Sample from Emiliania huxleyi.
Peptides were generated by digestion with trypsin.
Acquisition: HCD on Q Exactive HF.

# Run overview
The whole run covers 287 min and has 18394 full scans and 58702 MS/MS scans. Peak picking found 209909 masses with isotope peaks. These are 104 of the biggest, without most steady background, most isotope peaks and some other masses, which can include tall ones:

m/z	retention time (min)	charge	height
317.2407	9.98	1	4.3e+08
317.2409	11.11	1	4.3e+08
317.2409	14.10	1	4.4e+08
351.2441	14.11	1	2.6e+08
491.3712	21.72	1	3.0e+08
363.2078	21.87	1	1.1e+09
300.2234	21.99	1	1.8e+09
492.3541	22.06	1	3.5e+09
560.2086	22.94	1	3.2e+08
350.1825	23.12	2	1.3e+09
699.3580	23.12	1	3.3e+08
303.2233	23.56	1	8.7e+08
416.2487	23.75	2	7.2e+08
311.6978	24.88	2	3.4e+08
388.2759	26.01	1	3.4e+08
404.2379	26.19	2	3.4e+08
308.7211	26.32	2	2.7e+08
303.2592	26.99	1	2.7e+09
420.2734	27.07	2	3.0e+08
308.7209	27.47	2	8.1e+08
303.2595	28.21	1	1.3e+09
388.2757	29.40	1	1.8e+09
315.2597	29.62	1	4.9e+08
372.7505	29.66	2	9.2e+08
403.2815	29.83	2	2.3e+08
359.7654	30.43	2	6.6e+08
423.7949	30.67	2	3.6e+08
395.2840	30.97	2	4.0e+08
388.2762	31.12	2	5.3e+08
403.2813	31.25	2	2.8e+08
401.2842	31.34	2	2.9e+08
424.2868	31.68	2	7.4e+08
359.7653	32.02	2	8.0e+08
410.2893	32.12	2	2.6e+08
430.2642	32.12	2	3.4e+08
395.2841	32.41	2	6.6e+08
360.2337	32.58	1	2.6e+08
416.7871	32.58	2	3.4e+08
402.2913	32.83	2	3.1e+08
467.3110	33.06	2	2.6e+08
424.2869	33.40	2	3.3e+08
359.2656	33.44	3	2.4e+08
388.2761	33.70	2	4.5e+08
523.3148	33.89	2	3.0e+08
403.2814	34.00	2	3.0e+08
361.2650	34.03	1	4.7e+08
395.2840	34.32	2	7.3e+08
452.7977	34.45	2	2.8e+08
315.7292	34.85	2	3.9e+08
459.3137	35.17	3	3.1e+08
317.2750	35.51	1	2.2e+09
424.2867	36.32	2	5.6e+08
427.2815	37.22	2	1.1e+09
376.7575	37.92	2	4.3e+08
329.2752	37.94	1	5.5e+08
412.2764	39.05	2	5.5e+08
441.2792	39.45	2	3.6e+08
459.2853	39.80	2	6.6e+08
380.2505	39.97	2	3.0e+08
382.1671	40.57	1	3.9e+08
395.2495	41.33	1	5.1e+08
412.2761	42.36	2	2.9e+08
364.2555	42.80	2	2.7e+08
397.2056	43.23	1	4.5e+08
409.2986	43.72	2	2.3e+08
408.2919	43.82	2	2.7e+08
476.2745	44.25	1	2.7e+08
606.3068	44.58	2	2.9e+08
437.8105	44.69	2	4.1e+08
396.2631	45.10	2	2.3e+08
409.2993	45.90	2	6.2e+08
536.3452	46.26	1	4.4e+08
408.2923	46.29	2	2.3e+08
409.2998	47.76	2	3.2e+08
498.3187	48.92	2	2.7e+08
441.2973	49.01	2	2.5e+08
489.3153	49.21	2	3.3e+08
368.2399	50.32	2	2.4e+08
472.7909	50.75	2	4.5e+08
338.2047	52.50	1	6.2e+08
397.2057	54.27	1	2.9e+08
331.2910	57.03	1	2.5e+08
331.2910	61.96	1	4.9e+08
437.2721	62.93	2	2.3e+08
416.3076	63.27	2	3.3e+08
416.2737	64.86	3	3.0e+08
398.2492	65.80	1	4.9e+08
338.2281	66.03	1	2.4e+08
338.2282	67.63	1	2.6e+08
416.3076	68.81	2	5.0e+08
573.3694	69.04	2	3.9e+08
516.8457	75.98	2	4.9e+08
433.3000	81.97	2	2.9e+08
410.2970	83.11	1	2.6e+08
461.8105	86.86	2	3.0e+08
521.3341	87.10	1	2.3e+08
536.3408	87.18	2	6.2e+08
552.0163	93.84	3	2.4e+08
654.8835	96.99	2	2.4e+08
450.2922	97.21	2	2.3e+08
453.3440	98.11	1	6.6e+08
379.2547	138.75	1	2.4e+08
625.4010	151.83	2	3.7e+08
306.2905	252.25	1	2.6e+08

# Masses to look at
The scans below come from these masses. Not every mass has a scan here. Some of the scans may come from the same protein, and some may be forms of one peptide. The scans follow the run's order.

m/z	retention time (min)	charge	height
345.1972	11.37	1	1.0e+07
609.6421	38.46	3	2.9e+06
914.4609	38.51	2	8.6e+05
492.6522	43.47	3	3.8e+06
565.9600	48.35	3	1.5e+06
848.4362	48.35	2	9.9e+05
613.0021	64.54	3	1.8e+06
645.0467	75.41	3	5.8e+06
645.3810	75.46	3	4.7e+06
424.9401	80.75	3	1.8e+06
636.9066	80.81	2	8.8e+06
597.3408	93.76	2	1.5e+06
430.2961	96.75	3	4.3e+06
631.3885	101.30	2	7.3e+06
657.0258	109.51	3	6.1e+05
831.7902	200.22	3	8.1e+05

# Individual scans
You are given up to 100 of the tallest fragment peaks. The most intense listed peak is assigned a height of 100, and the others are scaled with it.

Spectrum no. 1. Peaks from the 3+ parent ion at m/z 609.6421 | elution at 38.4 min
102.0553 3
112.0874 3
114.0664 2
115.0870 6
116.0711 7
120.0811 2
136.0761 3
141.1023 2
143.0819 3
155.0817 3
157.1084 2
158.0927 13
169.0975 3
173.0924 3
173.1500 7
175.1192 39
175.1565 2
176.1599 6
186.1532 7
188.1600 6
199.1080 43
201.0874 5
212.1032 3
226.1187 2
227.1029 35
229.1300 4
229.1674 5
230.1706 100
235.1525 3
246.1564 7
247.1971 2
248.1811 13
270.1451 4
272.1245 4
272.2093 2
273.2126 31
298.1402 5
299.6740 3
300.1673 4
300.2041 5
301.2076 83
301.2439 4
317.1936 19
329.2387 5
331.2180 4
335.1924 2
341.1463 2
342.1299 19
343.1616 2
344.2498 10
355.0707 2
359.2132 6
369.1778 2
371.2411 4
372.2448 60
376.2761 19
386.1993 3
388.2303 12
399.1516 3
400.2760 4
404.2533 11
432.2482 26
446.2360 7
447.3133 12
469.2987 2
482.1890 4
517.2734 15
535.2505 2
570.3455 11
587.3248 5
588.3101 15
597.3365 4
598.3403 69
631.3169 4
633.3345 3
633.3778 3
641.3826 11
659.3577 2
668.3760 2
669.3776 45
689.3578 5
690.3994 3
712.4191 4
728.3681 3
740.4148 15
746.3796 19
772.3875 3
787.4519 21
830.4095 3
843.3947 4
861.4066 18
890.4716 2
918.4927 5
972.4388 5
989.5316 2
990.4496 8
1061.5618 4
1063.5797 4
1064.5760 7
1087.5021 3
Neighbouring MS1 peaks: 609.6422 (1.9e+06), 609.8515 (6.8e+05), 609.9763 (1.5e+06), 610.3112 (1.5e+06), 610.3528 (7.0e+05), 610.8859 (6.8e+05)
Rank 1: (tmt)-AAPEAAPEDGTAAEAAR
Match confidence: high
Also possible: nothing close
Peaks accounted for: 230.1706 -> intact tag, 301.2076 -> b1, 598.3403 -> b4, 372.2448 -> b2, 669.3776 -> b5, 199.1080 -> internal-PE-CO, 175.1192 -> y1, 227.1029 -> internal-PE, 273.2126 -> a1, 317.1936 -> y3, 342.1299 -> internal-PED, 746.3796 -> y8, 861.4066 -> y9, 740.4148 -> b6, 588.3101 -> y6, 517.2734 -> y5, 158.0927 -> y1-NH3, 641.3826 -> a5, 570.3455 -> a4, 344.2498 -> a2, 990.4496 -> y10, 446.2360 -> y4, 246.1564 -> y2, 115.0870 -> internal-AA-CO, 298.1402 -> internal-APE, 972.4388 -> y10-H2O, 689.3578 -> y7, 201.0874 -> internal-EA, 229.1300 -> y2-NH3, 300.1673 -> y3-NH3, 272.1245 -> internal-EAA, 712.4191 -> a6, 843.3947 -> y9-H2O, 399.1516 -> internal-PEDG, 112.0874 -> immonium R-NH3, 155.0817 -> internal-TA-H2O, 1087.5021 -> y11, 169.0975 -> internal-AP, 173.0924 -> internal-TA, 143.0819 -> internal-AA, 102.0553 -> immonium E, 728.3681 -> y8-H2O, 141.1023 -> internal-AP-CO, 469.2987 -> b3, 369.1778 -> internal-APEA, 343.1616 -> internal-AAEA, 157.1084 -> y1-H2O, 535.2505 -> y11-H2O++

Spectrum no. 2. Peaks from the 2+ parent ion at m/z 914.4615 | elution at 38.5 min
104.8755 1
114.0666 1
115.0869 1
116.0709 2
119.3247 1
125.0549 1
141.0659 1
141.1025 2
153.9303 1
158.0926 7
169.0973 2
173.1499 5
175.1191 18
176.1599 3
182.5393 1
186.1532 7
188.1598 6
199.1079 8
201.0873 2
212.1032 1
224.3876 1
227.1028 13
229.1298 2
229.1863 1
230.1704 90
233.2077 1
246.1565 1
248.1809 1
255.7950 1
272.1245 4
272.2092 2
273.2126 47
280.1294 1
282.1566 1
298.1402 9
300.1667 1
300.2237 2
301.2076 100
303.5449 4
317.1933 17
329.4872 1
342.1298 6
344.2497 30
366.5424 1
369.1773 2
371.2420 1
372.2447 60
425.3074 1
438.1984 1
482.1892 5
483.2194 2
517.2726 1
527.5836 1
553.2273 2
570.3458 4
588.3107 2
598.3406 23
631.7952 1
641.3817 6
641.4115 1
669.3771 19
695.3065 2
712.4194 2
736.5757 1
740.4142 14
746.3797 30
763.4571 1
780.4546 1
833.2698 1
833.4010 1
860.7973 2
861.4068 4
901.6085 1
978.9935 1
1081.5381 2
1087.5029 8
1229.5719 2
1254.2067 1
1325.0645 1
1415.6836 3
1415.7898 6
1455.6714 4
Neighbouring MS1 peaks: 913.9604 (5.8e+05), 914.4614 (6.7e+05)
Rank 1: (tmt)-AAPEAAPEDGTAAEAAR with an M+1 precursor
Match confidence: high
Also possible: nothing close
Peaks accounted for: 301.2076 -> b1, 230.1704 -> intact tag, 372.2447 -> b2, 273.2126 -> a1, 746.3797 -> y8, 344.2497 -> a2, 598.3406 -> b4, 669.3771 -> b5, 175.1191 -> y1, 317.1933 -> y3, 740.4142 -> b6, 227.1028 -> internal-PE, 298.1402 -> internal-APE, 199.1079 -> internal-PE-CO, 1087.5029 -> y11, 158.0926 -> y1-NH3, 342.1298 -> internal-PED, 641.3817 -> a5, 1455.6714 -> y15, 861.4068 -> y9, 272.1245 -> internal-EAA, 570.3458 -> a4, 588.3107 -> y6, 169.0973 -> internal-AP, 369.1773 -> internal-APEA, 1081.5381 -> b9, 141.1025 -> internal-AP-CO, 229.1298 -> y2-NH3, 1229.5719 -> y13, 201.0873 -> internal-EA, 712.4194 -> a6, 517.2726 -> y5, 300.1667 -> y3-NH3, 280.1294 -> internal-APE-H2O, 246.1565 -> y2

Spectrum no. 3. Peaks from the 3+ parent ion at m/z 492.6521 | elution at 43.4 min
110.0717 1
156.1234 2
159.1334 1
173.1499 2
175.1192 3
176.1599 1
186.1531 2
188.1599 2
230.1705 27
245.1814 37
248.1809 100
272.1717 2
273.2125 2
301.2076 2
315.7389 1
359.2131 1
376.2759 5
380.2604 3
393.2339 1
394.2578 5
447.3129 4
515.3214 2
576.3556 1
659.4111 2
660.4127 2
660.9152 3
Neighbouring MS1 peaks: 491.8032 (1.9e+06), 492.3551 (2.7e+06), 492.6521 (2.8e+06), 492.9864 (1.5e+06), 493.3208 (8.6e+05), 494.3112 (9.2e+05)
Rank 1: (tmt)-AK(tmt)EIEAK(tmt)
Match confidence: fairly high
Also possible: nothing close
Peaks accounted for: 230.1705 -> intact tag, 376.2759 -> y1, 394.2578 -> b3++, 447.3129 -> y2, 301.2076 -> b1, 515.3214 -> b5++, 273.2125 -> a1, 576.3556 -> y3

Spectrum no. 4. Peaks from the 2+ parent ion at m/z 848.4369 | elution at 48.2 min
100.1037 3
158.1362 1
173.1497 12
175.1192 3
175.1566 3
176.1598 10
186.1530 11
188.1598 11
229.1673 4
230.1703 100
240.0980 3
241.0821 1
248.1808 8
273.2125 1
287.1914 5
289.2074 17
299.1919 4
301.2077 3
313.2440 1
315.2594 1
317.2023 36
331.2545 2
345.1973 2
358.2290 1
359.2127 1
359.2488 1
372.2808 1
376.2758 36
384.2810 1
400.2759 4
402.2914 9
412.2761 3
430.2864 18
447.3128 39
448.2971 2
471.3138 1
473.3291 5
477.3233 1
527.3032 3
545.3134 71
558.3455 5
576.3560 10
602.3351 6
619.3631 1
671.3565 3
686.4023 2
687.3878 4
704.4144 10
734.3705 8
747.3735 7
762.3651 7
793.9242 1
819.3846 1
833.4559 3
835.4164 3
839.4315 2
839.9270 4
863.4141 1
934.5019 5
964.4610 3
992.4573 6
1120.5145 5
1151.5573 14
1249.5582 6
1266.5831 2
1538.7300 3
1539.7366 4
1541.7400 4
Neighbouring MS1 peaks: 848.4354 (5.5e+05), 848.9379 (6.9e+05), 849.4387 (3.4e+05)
Rank 1: (tmt)-SLDGC(cam)TEQEAK(tmt)
Match confidence: high
Also possible: nothing close
Peaks accounted for: 230.1703 -> intact tag, 545.3134 -> b3, 447.3128 -> y2, 317.2023 -> b1, 376.2758 -> y1, 430.2864 -> b2, 289.2074 -> a1, 1151.5573 -> y8, 576.3560 -> y3, 704.4144 -> y4, 402.2914 -> a2, 734.3705 -> a5, 762.3651 -> b5, 602.3351 -> b4, 992.4573 -> b7, 1249.5582 -> b9, 934.5019 -> y6, 1120.5145 -> b8, 558.3455 -> y3-H2O, 687.3878 -> y4-NH3, 839.9270 -> p-NH3++, 964.4610 -> a7, 835.4164 -> a6, 833.4559 -> y5, 412.2761 -> b2-H2O, 527.3032 -> b3-H2O, 686.4023 -> y4-H2O, 839.4315 -> p-H2O++, 1266.5831 -> y9, 863.4141 -> b6, 359.2488 -> y1-NH3

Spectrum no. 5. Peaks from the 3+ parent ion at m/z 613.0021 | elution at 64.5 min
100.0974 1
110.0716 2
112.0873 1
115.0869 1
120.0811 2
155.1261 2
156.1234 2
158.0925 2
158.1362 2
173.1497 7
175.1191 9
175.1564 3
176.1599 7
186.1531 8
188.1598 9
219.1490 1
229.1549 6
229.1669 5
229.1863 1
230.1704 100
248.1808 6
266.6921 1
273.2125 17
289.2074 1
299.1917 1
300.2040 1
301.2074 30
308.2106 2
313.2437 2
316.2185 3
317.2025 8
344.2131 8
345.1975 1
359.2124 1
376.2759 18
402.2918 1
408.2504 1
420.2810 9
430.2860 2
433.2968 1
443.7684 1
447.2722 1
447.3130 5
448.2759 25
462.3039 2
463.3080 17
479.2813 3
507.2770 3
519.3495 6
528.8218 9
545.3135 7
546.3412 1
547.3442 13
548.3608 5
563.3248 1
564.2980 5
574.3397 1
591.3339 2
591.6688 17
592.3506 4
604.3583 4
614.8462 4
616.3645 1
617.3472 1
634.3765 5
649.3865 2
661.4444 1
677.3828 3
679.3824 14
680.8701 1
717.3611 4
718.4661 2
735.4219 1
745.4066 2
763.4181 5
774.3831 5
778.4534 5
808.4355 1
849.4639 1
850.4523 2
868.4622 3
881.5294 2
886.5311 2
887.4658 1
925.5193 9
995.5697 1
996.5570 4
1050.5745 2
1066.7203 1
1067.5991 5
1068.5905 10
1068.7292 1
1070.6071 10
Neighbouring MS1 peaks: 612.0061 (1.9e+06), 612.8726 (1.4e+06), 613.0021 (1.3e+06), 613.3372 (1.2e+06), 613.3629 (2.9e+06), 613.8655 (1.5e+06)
Rank 1: (tmt)-SLDGDGIAAEM(ox)K(tmt)R
Match confidence: fairly high
Also possible: nothing close
Peaks accounted for: 230.1704 -> intact tag, 591.6688 -> p-CH4SO+++, 175.1191 -> y1, 317.2025 -> b1, 545.3135 -> b3, 774.3831 -> b6, 717.3611 -> b5, 430.2860 -> b2, 158.0925 -> y1-NH3, 886.5311 -> y6-CH4SO, 289.2074 -> a1, 266.6921 -> y2++, 887.4658 -> b7, 402.2918 -> a2, 112.0873 -> immonium R-NH3
Probable second peptide in the scan: (tmt)-NYGITAK(tmt) [z=2] - 376.2759 -> y1, 447.3130 -> y2, 507.2770 -> b2, 548.3608 -> y3, 564.2980 -> b3, 661.4444 -> y4, 677.3828 -> b4, 718.4661 -> y5, 849.4639 -> b6, 881.5294 -> y6

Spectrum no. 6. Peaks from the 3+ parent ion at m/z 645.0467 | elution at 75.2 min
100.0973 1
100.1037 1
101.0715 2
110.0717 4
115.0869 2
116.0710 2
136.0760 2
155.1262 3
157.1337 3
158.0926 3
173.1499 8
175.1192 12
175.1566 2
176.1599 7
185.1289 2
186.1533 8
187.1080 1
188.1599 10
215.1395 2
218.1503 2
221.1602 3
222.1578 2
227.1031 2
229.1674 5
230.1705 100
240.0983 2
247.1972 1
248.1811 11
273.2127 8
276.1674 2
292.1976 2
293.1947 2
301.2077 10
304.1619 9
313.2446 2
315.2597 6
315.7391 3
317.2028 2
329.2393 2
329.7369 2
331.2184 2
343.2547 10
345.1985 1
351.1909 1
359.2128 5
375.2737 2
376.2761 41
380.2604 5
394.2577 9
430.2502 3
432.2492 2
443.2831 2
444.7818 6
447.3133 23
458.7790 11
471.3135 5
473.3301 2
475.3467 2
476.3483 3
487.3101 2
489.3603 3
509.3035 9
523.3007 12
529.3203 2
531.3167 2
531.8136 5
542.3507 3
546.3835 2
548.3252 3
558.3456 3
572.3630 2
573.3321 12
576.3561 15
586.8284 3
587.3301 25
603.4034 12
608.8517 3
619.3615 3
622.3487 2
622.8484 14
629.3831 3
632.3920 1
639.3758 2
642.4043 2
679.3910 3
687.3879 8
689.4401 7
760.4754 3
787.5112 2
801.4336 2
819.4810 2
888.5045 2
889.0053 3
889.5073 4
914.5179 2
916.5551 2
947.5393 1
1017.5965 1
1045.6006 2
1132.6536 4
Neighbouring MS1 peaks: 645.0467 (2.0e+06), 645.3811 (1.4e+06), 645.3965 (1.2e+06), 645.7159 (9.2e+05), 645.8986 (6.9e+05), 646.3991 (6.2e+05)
Rank 1: (tmt)-AK(tmt)EEEQALEAK(tmt)
Match confidence: high
Also possible: nothing close
Peaks accounted for: 230.1705 -> intact tag, 376.2761 -> y1, 587.3301 -> b6++, 447.3133 -> y2, 576.3561 -> y3, 622.8484 -> b7++, 523.3007 -> b5++, 458.7790 -> b4++, 301.2077 -> b1, 394.2577 -> b3++, 273.2127 -> a1, 689.4401 -> y4, 760.4754 -> y5, 558.3456 -> y3-H2O, 679.3910 -> b8++, 329.7369 -> b2++, 101.0715 -> immonium Q, 1045.6006 -> b5, 916.5551 -> b4, 787.5112 -> b3, 639.3758 -> p-NH3+++, 1017.5965 -> a5

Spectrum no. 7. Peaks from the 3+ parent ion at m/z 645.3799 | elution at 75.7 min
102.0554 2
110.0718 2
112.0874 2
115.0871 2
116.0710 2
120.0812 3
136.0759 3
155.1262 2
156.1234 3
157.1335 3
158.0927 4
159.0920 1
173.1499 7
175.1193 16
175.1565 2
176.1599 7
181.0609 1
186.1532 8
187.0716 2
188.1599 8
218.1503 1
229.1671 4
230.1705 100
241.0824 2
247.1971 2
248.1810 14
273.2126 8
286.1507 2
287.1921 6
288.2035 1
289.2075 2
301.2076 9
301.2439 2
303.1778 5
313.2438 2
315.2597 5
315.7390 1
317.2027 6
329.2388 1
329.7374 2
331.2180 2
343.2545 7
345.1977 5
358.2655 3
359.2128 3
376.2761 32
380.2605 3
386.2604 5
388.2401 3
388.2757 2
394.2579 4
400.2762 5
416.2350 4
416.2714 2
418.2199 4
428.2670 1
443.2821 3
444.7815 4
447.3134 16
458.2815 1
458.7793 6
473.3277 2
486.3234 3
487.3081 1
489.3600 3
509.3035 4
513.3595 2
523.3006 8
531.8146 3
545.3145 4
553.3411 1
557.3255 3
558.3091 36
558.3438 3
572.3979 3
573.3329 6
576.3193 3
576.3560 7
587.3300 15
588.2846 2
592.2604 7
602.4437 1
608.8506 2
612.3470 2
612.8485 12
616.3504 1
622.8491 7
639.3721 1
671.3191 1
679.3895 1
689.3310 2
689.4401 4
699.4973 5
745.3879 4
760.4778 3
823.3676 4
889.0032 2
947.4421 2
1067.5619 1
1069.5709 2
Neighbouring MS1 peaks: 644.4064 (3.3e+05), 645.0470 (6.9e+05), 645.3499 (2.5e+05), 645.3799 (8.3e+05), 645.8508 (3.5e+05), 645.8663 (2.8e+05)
Rank 1: (tmt)-AK(tmt)EEEQALEAK(tmt) with an M+1 precursor
Match confidence: high
Also possible: nothing close
Peaks accounted for: 230.1705 -> intact tag, 376.2761 -> y1, 447.3134 -> y2, 587.3300 -> b6++, 301.2076 -> b1, 523.3006 -> b5++, 273.2126 -> a1, 576.3560 -> y3, 622.8491 -> b7++, 458.7793 -> b4++, 394.2579 -> b3++, 689.4401 -> y4, 358.2655 -> y1-H2O, 558.3438 -> y3-H2O, 760.4778 -> y5, 102.0554 -> immonium E, 329.7374 -> b2++, 639.3721 -> p-NH3+++, 616.3504 -> internal-K(tmt)EE, 679.3895 -> b8++

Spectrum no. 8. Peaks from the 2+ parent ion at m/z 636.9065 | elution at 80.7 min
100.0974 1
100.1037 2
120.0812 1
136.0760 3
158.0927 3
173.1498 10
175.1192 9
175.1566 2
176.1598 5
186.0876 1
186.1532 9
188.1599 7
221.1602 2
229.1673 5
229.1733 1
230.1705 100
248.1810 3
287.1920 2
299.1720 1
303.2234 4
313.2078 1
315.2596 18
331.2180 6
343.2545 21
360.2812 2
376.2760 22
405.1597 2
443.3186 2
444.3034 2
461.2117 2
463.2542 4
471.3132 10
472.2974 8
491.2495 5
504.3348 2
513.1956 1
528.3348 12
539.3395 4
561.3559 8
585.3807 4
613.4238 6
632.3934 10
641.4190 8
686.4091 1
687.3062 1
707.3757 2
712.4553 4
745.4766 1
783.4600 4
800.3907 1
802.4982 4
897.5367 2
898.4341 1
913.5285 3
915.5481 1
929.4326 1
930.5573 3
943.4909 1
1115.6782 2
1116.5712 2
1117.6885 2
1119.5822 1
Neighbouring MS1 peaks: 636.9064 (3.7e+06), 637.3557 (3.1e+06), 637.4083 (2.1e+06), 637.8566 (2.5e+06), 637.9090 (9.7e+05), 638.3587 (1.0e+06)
Rank 1: (tmt)-LQGIAGQK(tmt)
Match confidence: high
Also possible: nothing close
Peaks accounted for: 230.1705 -> intact tag, 376.2760 -> y1, 343.2545 -> b1, 315.2596 -> a1, 528.3348 -> b3, 471.3132 -> b2, 632.3934 -> y4, 561.3559 -> y3, 641.4190 -> b4, 613.4238 -> a4, 802.4982 -> y6, 712.4553 -> b5, 913.5285 -> y7-NH3, 930.5573 -> y7, 443.3186 -> a2, 897.5367 -> b7, 504.3348 -> y2, 299.1720 -> internal-QGI, 745.4766 -> y5

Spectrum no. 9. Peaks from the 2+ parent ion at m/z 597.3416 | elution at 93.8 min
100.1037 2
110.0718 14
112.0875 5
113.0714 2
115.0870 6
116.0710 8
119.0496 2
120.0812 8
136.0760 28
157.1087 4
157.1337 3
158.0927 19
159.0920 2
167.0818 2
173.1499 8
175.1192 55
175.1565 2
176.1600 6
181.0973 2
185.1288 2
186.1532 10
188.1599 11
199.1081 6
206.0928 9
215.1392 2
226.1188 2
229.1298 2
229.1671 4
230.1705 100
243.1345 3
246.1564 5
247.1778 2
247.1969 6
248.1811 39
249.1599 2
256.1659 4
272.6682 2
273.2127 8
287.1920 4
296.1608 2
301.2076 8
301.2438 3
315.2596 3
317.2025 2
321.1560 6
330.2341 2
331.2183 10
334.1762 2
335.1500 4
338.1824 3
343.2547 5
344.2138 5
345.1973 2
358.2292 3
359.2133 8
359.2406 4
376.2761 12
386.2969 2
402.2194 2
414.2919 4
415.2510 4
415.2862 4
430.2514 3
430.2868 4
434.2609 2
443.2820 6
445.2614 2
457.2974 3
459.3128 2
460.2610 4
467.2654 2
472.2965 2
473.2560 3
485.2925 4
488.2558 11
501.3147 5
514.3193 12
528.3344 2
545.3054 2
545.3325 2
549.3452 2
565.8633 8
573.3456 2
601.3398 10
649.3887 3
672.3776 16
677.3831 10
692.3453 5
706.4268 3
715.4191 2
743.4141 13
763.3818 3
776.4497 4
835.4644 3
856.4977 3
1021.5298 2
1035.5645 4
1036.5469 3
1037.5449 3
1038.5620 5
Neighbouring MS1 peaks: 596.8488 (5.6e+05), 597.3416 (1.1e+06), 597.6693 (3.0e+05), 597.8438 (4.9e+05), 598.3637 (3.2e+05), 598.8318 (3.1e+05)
Rank 1: (tmt)-EEIAAIYR
Match confidence: fairly high
Also possible: nothing close
Peaks accounted for: 230.1705 -> intact tag, 175.1192 -> y1, 136.0760 -> immonium Y, 158.0927 -> y1-NH3, 672.3776 -> b4, 743.4141 -> b5, 488.2558 -> b2, 601.3398 -> b3, 331.2183 -> a1, 359.2133 -> b1, 321.1560 -> y2-NH3, 112.0875 -> immonium R-NH3, 460.2610 -> a2, 157.1087 -> y1-H2O, 256.1659 -> internal-IAA, 856.4977 -> b6, 706.4268 -> y6, 835.4644 -> y7, 338.1824 -> y2, 573.3456 -> a3, 715.4191 -> a5

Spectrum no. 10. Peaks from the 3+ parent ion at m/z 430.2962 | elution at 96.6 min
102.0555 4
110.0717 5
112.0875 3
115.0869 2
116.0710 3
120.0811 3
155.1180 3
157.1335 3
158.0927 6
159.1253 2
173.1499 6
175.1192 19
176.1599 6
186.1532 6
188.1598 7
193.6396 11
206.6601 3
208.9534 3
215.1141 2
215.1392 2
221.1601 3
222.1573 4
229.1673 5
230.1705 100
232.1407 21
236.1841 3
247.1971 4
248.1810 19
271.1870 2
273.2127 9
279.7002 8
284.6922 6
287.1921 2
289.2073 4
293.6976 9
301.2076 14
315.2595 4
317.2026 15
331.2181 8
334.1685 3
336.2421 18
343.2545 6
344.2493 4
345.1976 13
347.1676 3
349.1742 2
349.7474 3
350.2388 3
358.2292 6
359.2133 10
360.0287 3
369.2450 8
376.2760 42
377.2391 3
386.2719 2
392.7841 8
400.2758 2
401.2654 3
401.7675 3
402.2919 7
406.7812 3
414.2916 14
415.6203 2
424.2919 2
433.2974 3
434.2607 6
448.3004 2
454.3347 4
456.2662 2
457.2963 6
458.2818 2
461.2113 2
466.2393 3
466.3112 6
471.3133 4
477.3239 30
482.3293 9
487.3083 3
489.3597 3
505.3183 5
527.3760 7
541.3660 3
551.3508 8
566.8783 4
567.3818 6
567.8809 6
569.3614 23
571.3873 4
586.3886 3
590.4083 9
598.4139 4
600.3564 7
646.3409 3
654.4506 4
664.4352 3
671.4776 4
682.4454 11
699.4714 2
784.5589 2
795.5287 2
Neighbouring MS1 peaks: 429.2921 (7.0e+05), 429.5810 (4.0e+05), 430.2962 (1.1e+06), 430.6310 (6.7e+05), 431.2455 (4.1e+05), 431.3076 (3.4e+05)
Rank 1: (tmt)-RLSLLTK(tmt)
Match confidence: low
Also possible: nothing close
Peaks accounted for: 230.1705 -> intact tag, 376.2760 -> y1, 477.3239 -> y2, 569.3614 -> b3-NH3, 193.6396 -> b1++, 682.4454 -> b4-NH3, 293.6976 -> b3++, 590.4083 -> y3, 482.3293 -> b2-NH3, 284.6922 -> b3-H2O++, 671.4776 -> a4, 406.7812 -> b5++, 350.2388 -> b4++, 112.0875 -> immonium R-NH3, 586.3886 -> b3, 448.3004 -> b6-H2O++, 795.5287 -> b5-NH3, 424.2919 -> p-H2O+++, 287.1921 -> y3-NH3++, 699.4714 -> b4, 386.2719 -> b1

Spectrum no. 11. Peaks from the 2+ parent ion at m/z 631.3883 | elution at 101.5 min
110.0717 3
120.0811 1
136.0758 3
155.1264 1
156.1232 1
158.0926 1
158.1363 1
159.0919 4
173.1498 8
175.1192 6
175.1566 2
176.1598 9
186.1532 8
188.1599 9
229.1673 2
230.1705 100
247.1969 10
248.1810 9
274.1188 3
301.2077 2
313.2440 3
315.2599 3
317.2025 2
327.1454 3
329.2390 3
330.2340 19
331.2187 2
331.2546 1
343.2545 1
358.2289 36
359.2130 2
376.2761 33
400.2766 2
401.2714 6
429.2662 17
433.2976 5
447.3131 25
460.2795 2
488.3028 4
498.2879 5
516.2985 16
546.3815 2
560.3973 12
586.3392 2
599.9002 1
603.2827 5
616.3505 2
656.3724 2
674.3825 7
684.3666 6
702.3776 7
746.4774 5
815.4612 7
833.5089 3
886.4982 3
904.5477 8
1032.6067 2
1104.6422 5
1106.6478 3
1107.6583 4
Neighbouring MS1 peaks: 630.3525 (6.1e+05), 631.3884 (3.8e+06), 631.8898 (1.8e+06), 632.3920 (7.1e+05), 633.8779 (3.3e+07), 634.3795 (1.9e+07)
Rank 1: (tmt)-QASWLAK(tmt)
Match confidence: high
Also possible: nothing close
Peaks accounted for: 230.1705 -> intact tag, 358.2289 -> b1, 376.2761 -> y1, 447.3131 -> y2, 330.2340 -> a1, 429.2662 -> b2, 516.2985 -> b3, 560.3973 -> y3, 904.5477 -> y6, 815.4612 -> b5, 702.3776 -> b4, 674.3825 -> a4, 684.3666 -> b4-H2O, 401.2714 -> a2, 498.2879 -> b3-H2O, 746.4774 -> y4, 488.3028 -> a3, 159.0919 -> immonium W, 274.1188 -> internal-SW, 886.4982 -> b6, 833.5089 -> y5

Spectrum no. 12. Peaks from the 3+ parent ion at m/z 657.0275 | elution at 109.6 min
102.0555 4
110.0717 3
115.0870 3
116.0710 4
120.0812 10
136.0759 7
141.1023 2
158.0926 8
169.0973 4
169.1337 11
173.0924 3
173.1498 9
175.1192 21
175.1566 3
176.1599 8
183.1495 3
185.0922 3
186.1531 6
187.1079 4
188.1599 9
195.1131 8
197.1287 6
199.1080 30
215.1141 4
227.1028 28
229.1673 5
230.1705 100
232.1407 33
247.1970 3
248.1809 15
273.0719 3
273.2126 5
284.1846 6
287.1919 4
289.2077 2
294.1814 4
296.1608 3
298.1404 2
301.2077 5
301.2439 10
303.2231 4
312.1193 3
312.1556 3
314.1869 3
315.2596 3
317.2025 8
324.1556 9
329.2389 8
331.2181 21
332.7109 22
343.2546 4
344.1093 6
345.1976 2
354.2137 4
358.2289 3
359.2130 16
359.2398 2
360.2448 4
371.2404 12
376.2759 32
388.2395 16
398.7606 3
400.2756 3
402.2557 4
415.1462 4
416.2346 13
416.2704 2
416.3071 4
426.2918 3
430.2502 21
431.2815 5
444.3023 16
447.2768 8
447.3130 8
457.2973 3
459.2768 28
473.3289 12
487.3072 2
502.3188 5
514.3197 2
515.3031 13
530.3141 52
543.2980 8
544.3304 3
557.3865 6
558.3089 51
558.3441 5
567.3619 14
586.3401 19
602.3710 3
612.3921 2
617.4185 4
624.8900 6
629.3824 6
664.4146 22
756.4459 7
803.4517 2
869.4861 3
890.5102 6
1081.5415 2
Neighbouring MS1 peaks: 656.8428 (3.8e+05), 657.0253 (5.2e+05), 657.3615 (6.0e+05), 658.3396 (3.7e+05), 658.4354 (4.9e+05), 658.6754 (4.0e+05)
Rank 1: (tmt)-SAAAPPEPEPEPPVPVR
Match confidence: fairly high
Also possible: nothing close
Peaks accounted for: 230.1705 -> intact tag, 530.3141 -> b4, 459.2768 -> b3, 664.4146 -> y6, 332.7109 -> y6++, 175.1192 -> y1, 388.2395 -> b2, 567.3619 -> y5, 371.2404 -> y3, 324.1556 -> internal-PPE, 158.0926 -> y1-NH3, 317.2025 -> b1, 890.5102 -> y8, 284.1846 -> y5++, 431.2815 -> a3, 502.3188 -> a4, 294.1814 -> internal-PPV, 102.0555 -> immonium E, 360.2448 -> a2, 354.2137 -> y3-NH3, 289.2077 -> a1

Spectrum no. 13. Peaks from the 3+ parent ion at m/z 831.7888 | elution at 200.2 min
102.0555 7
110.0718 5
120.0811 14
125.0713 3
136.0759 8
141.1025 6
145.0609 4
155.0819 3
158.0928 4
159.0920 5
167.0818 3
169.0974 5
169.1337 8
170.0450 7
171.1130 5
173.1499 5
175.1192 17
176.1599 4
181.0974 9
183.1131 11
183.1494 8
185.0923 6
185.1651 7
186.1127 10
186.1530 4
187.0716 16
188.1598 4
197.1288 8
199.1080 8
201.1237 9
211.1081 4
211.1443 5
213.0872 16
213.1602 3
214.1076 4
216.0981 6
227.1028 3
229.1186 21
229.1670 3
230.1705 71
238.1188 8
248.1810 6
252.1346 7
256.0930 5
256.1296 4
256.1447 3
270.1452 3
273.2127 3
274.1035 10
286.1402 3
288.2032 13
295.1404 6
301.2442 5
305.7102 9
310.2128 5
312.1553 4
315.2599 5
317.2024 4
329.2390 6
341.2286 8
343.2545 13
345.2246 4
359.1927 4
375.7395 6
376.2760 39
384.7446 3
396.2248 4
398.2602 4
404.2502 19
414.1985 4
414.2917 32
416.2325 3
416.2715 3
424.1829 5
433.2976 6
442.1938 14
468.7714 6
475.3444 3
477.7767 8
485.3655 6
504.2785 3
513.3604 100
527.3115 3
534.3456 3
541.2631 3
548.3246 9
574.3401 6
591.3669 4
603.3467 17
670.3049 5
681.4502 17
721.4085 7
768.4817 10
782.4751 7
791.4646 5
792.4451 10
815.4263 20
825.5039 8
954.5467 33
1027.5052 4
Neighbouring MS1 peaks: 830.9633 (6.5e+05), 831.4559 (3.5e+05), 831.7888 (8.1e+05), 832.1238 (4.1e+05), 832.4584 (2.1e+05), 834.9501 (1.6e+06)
Rank 1: (tmt)-LAVPASGEVEVIAPDPDVSELR with an M+1 precursor
Match confidence: high
Also possible: nothing close
Peaks accounted for: 513.3604 -> b3, 230.1705 -> intact tag, 954.5467 -> b8, 414.2917 -> b2, 815.4263 -> y7, 603.3467 -> y5, 175.1192 -> y1, 681.4502 -> b5, 442.1938 -> internal-PASGE, 288.2032 -> y2, 343.2545 -> b1, 274.1035 -> internal-SGE, 768.4817 -> b6, 825.5039 -> b7, 238.1188 -> internal-PAS-H2O, 102.0555 -> immonium E, 216.0981 -> internal-ASG, 485.3655 -> a3, 315.2599 -> a1, 256.0930 -> internal-SGE-H2O, 256.1296 -> internal-PAS, 1027.5052 -> y9, 158.0928 -> y1-NH3, 312.1553 -> internal-PDV, 286.1402 -> internal-GEV, 504.2785 -> y4, 541.2631 -> y10-NH3++

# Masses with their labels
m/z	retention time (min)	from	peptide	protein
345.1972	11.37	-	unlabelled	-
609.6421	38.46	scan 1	(tmt)-AAPEAAPEDGTAAEAAR	SHSP domain-containing protein (R1C647)
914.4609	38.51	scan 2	(tmt)-AAPEAAPEDGTAAEAAR with an M+1 precursor	SHSP domain-containing protein (R1C647)
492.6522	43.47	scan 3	(tmt)-AK(tmt)EIEAK(tmt)	SHSP domain-containing protein (R1C647)
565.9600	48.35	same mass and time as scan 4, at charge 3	(tmt)-SLDGC(cam)TEQEAK(tmt)	FKB-4
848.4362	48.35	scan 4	(tmt)-SLDGC(cam)TEQEAK(tmt)	FKB-4
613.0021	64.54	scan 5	(tmt)-SLDGDGIAAEM(ox)K(tmt)R	FKB-4
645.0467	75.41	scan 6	(tmt)-AK(tmt)EEEQALEAK(tmt)	SHSP domain-containing protein (R1C647)
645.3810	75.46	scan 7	(tmt)-AK(tmt)EEEQALEAK(tmt) with an M+1 precursor	SHSP domain-containing protein (R1C647)
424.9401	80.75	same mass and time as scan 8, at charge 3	(tmt)-LQGIAGQK(tmt)	FKB-4
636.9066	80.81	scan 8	(tmt)-LQGIAGQK(tmt)	FKB-4
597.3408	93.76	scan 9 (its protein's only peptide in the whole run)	(tmt)-EEIAAIYR	biotin synthase (R1FGR5) (rests on one peptide)
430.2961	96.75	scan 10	(tmt)-RLSLLTK(tmt) (only a guess)	FKB-4, if the peptide is right
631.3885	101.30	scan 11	(tmt)-QASWLAK(tmt)	FKB-4
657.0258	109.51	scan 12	(tmt)-SAAAPPEPEPEPPVPVR	SHSP domain-containing protein (R1C647)
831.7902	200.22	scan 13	(tmt)-LAVPASGEVEVIAPDPDVSELR with an M+1 precursor	SHSP domain-containing protein (R1C647)

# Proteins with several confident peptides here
- Scans 1, 2, 3, 6, 7, 12 and 13: 5 peptides of SHSP domain-containing protein (EMIHUDRAFT_432247, R1C647). These scans cover residues 89-110, 157-173, 182-198, 202-212 and 244-250 of its 300 residues.
- Scans 4, 5, 8 and 11: 4 peptides of peptidylprolyl isomerase (FKB-4, R1B618). These scans cover residues 161-171, 178-198 and 203-209 of its 221 residues. Scan 10 may belong here too.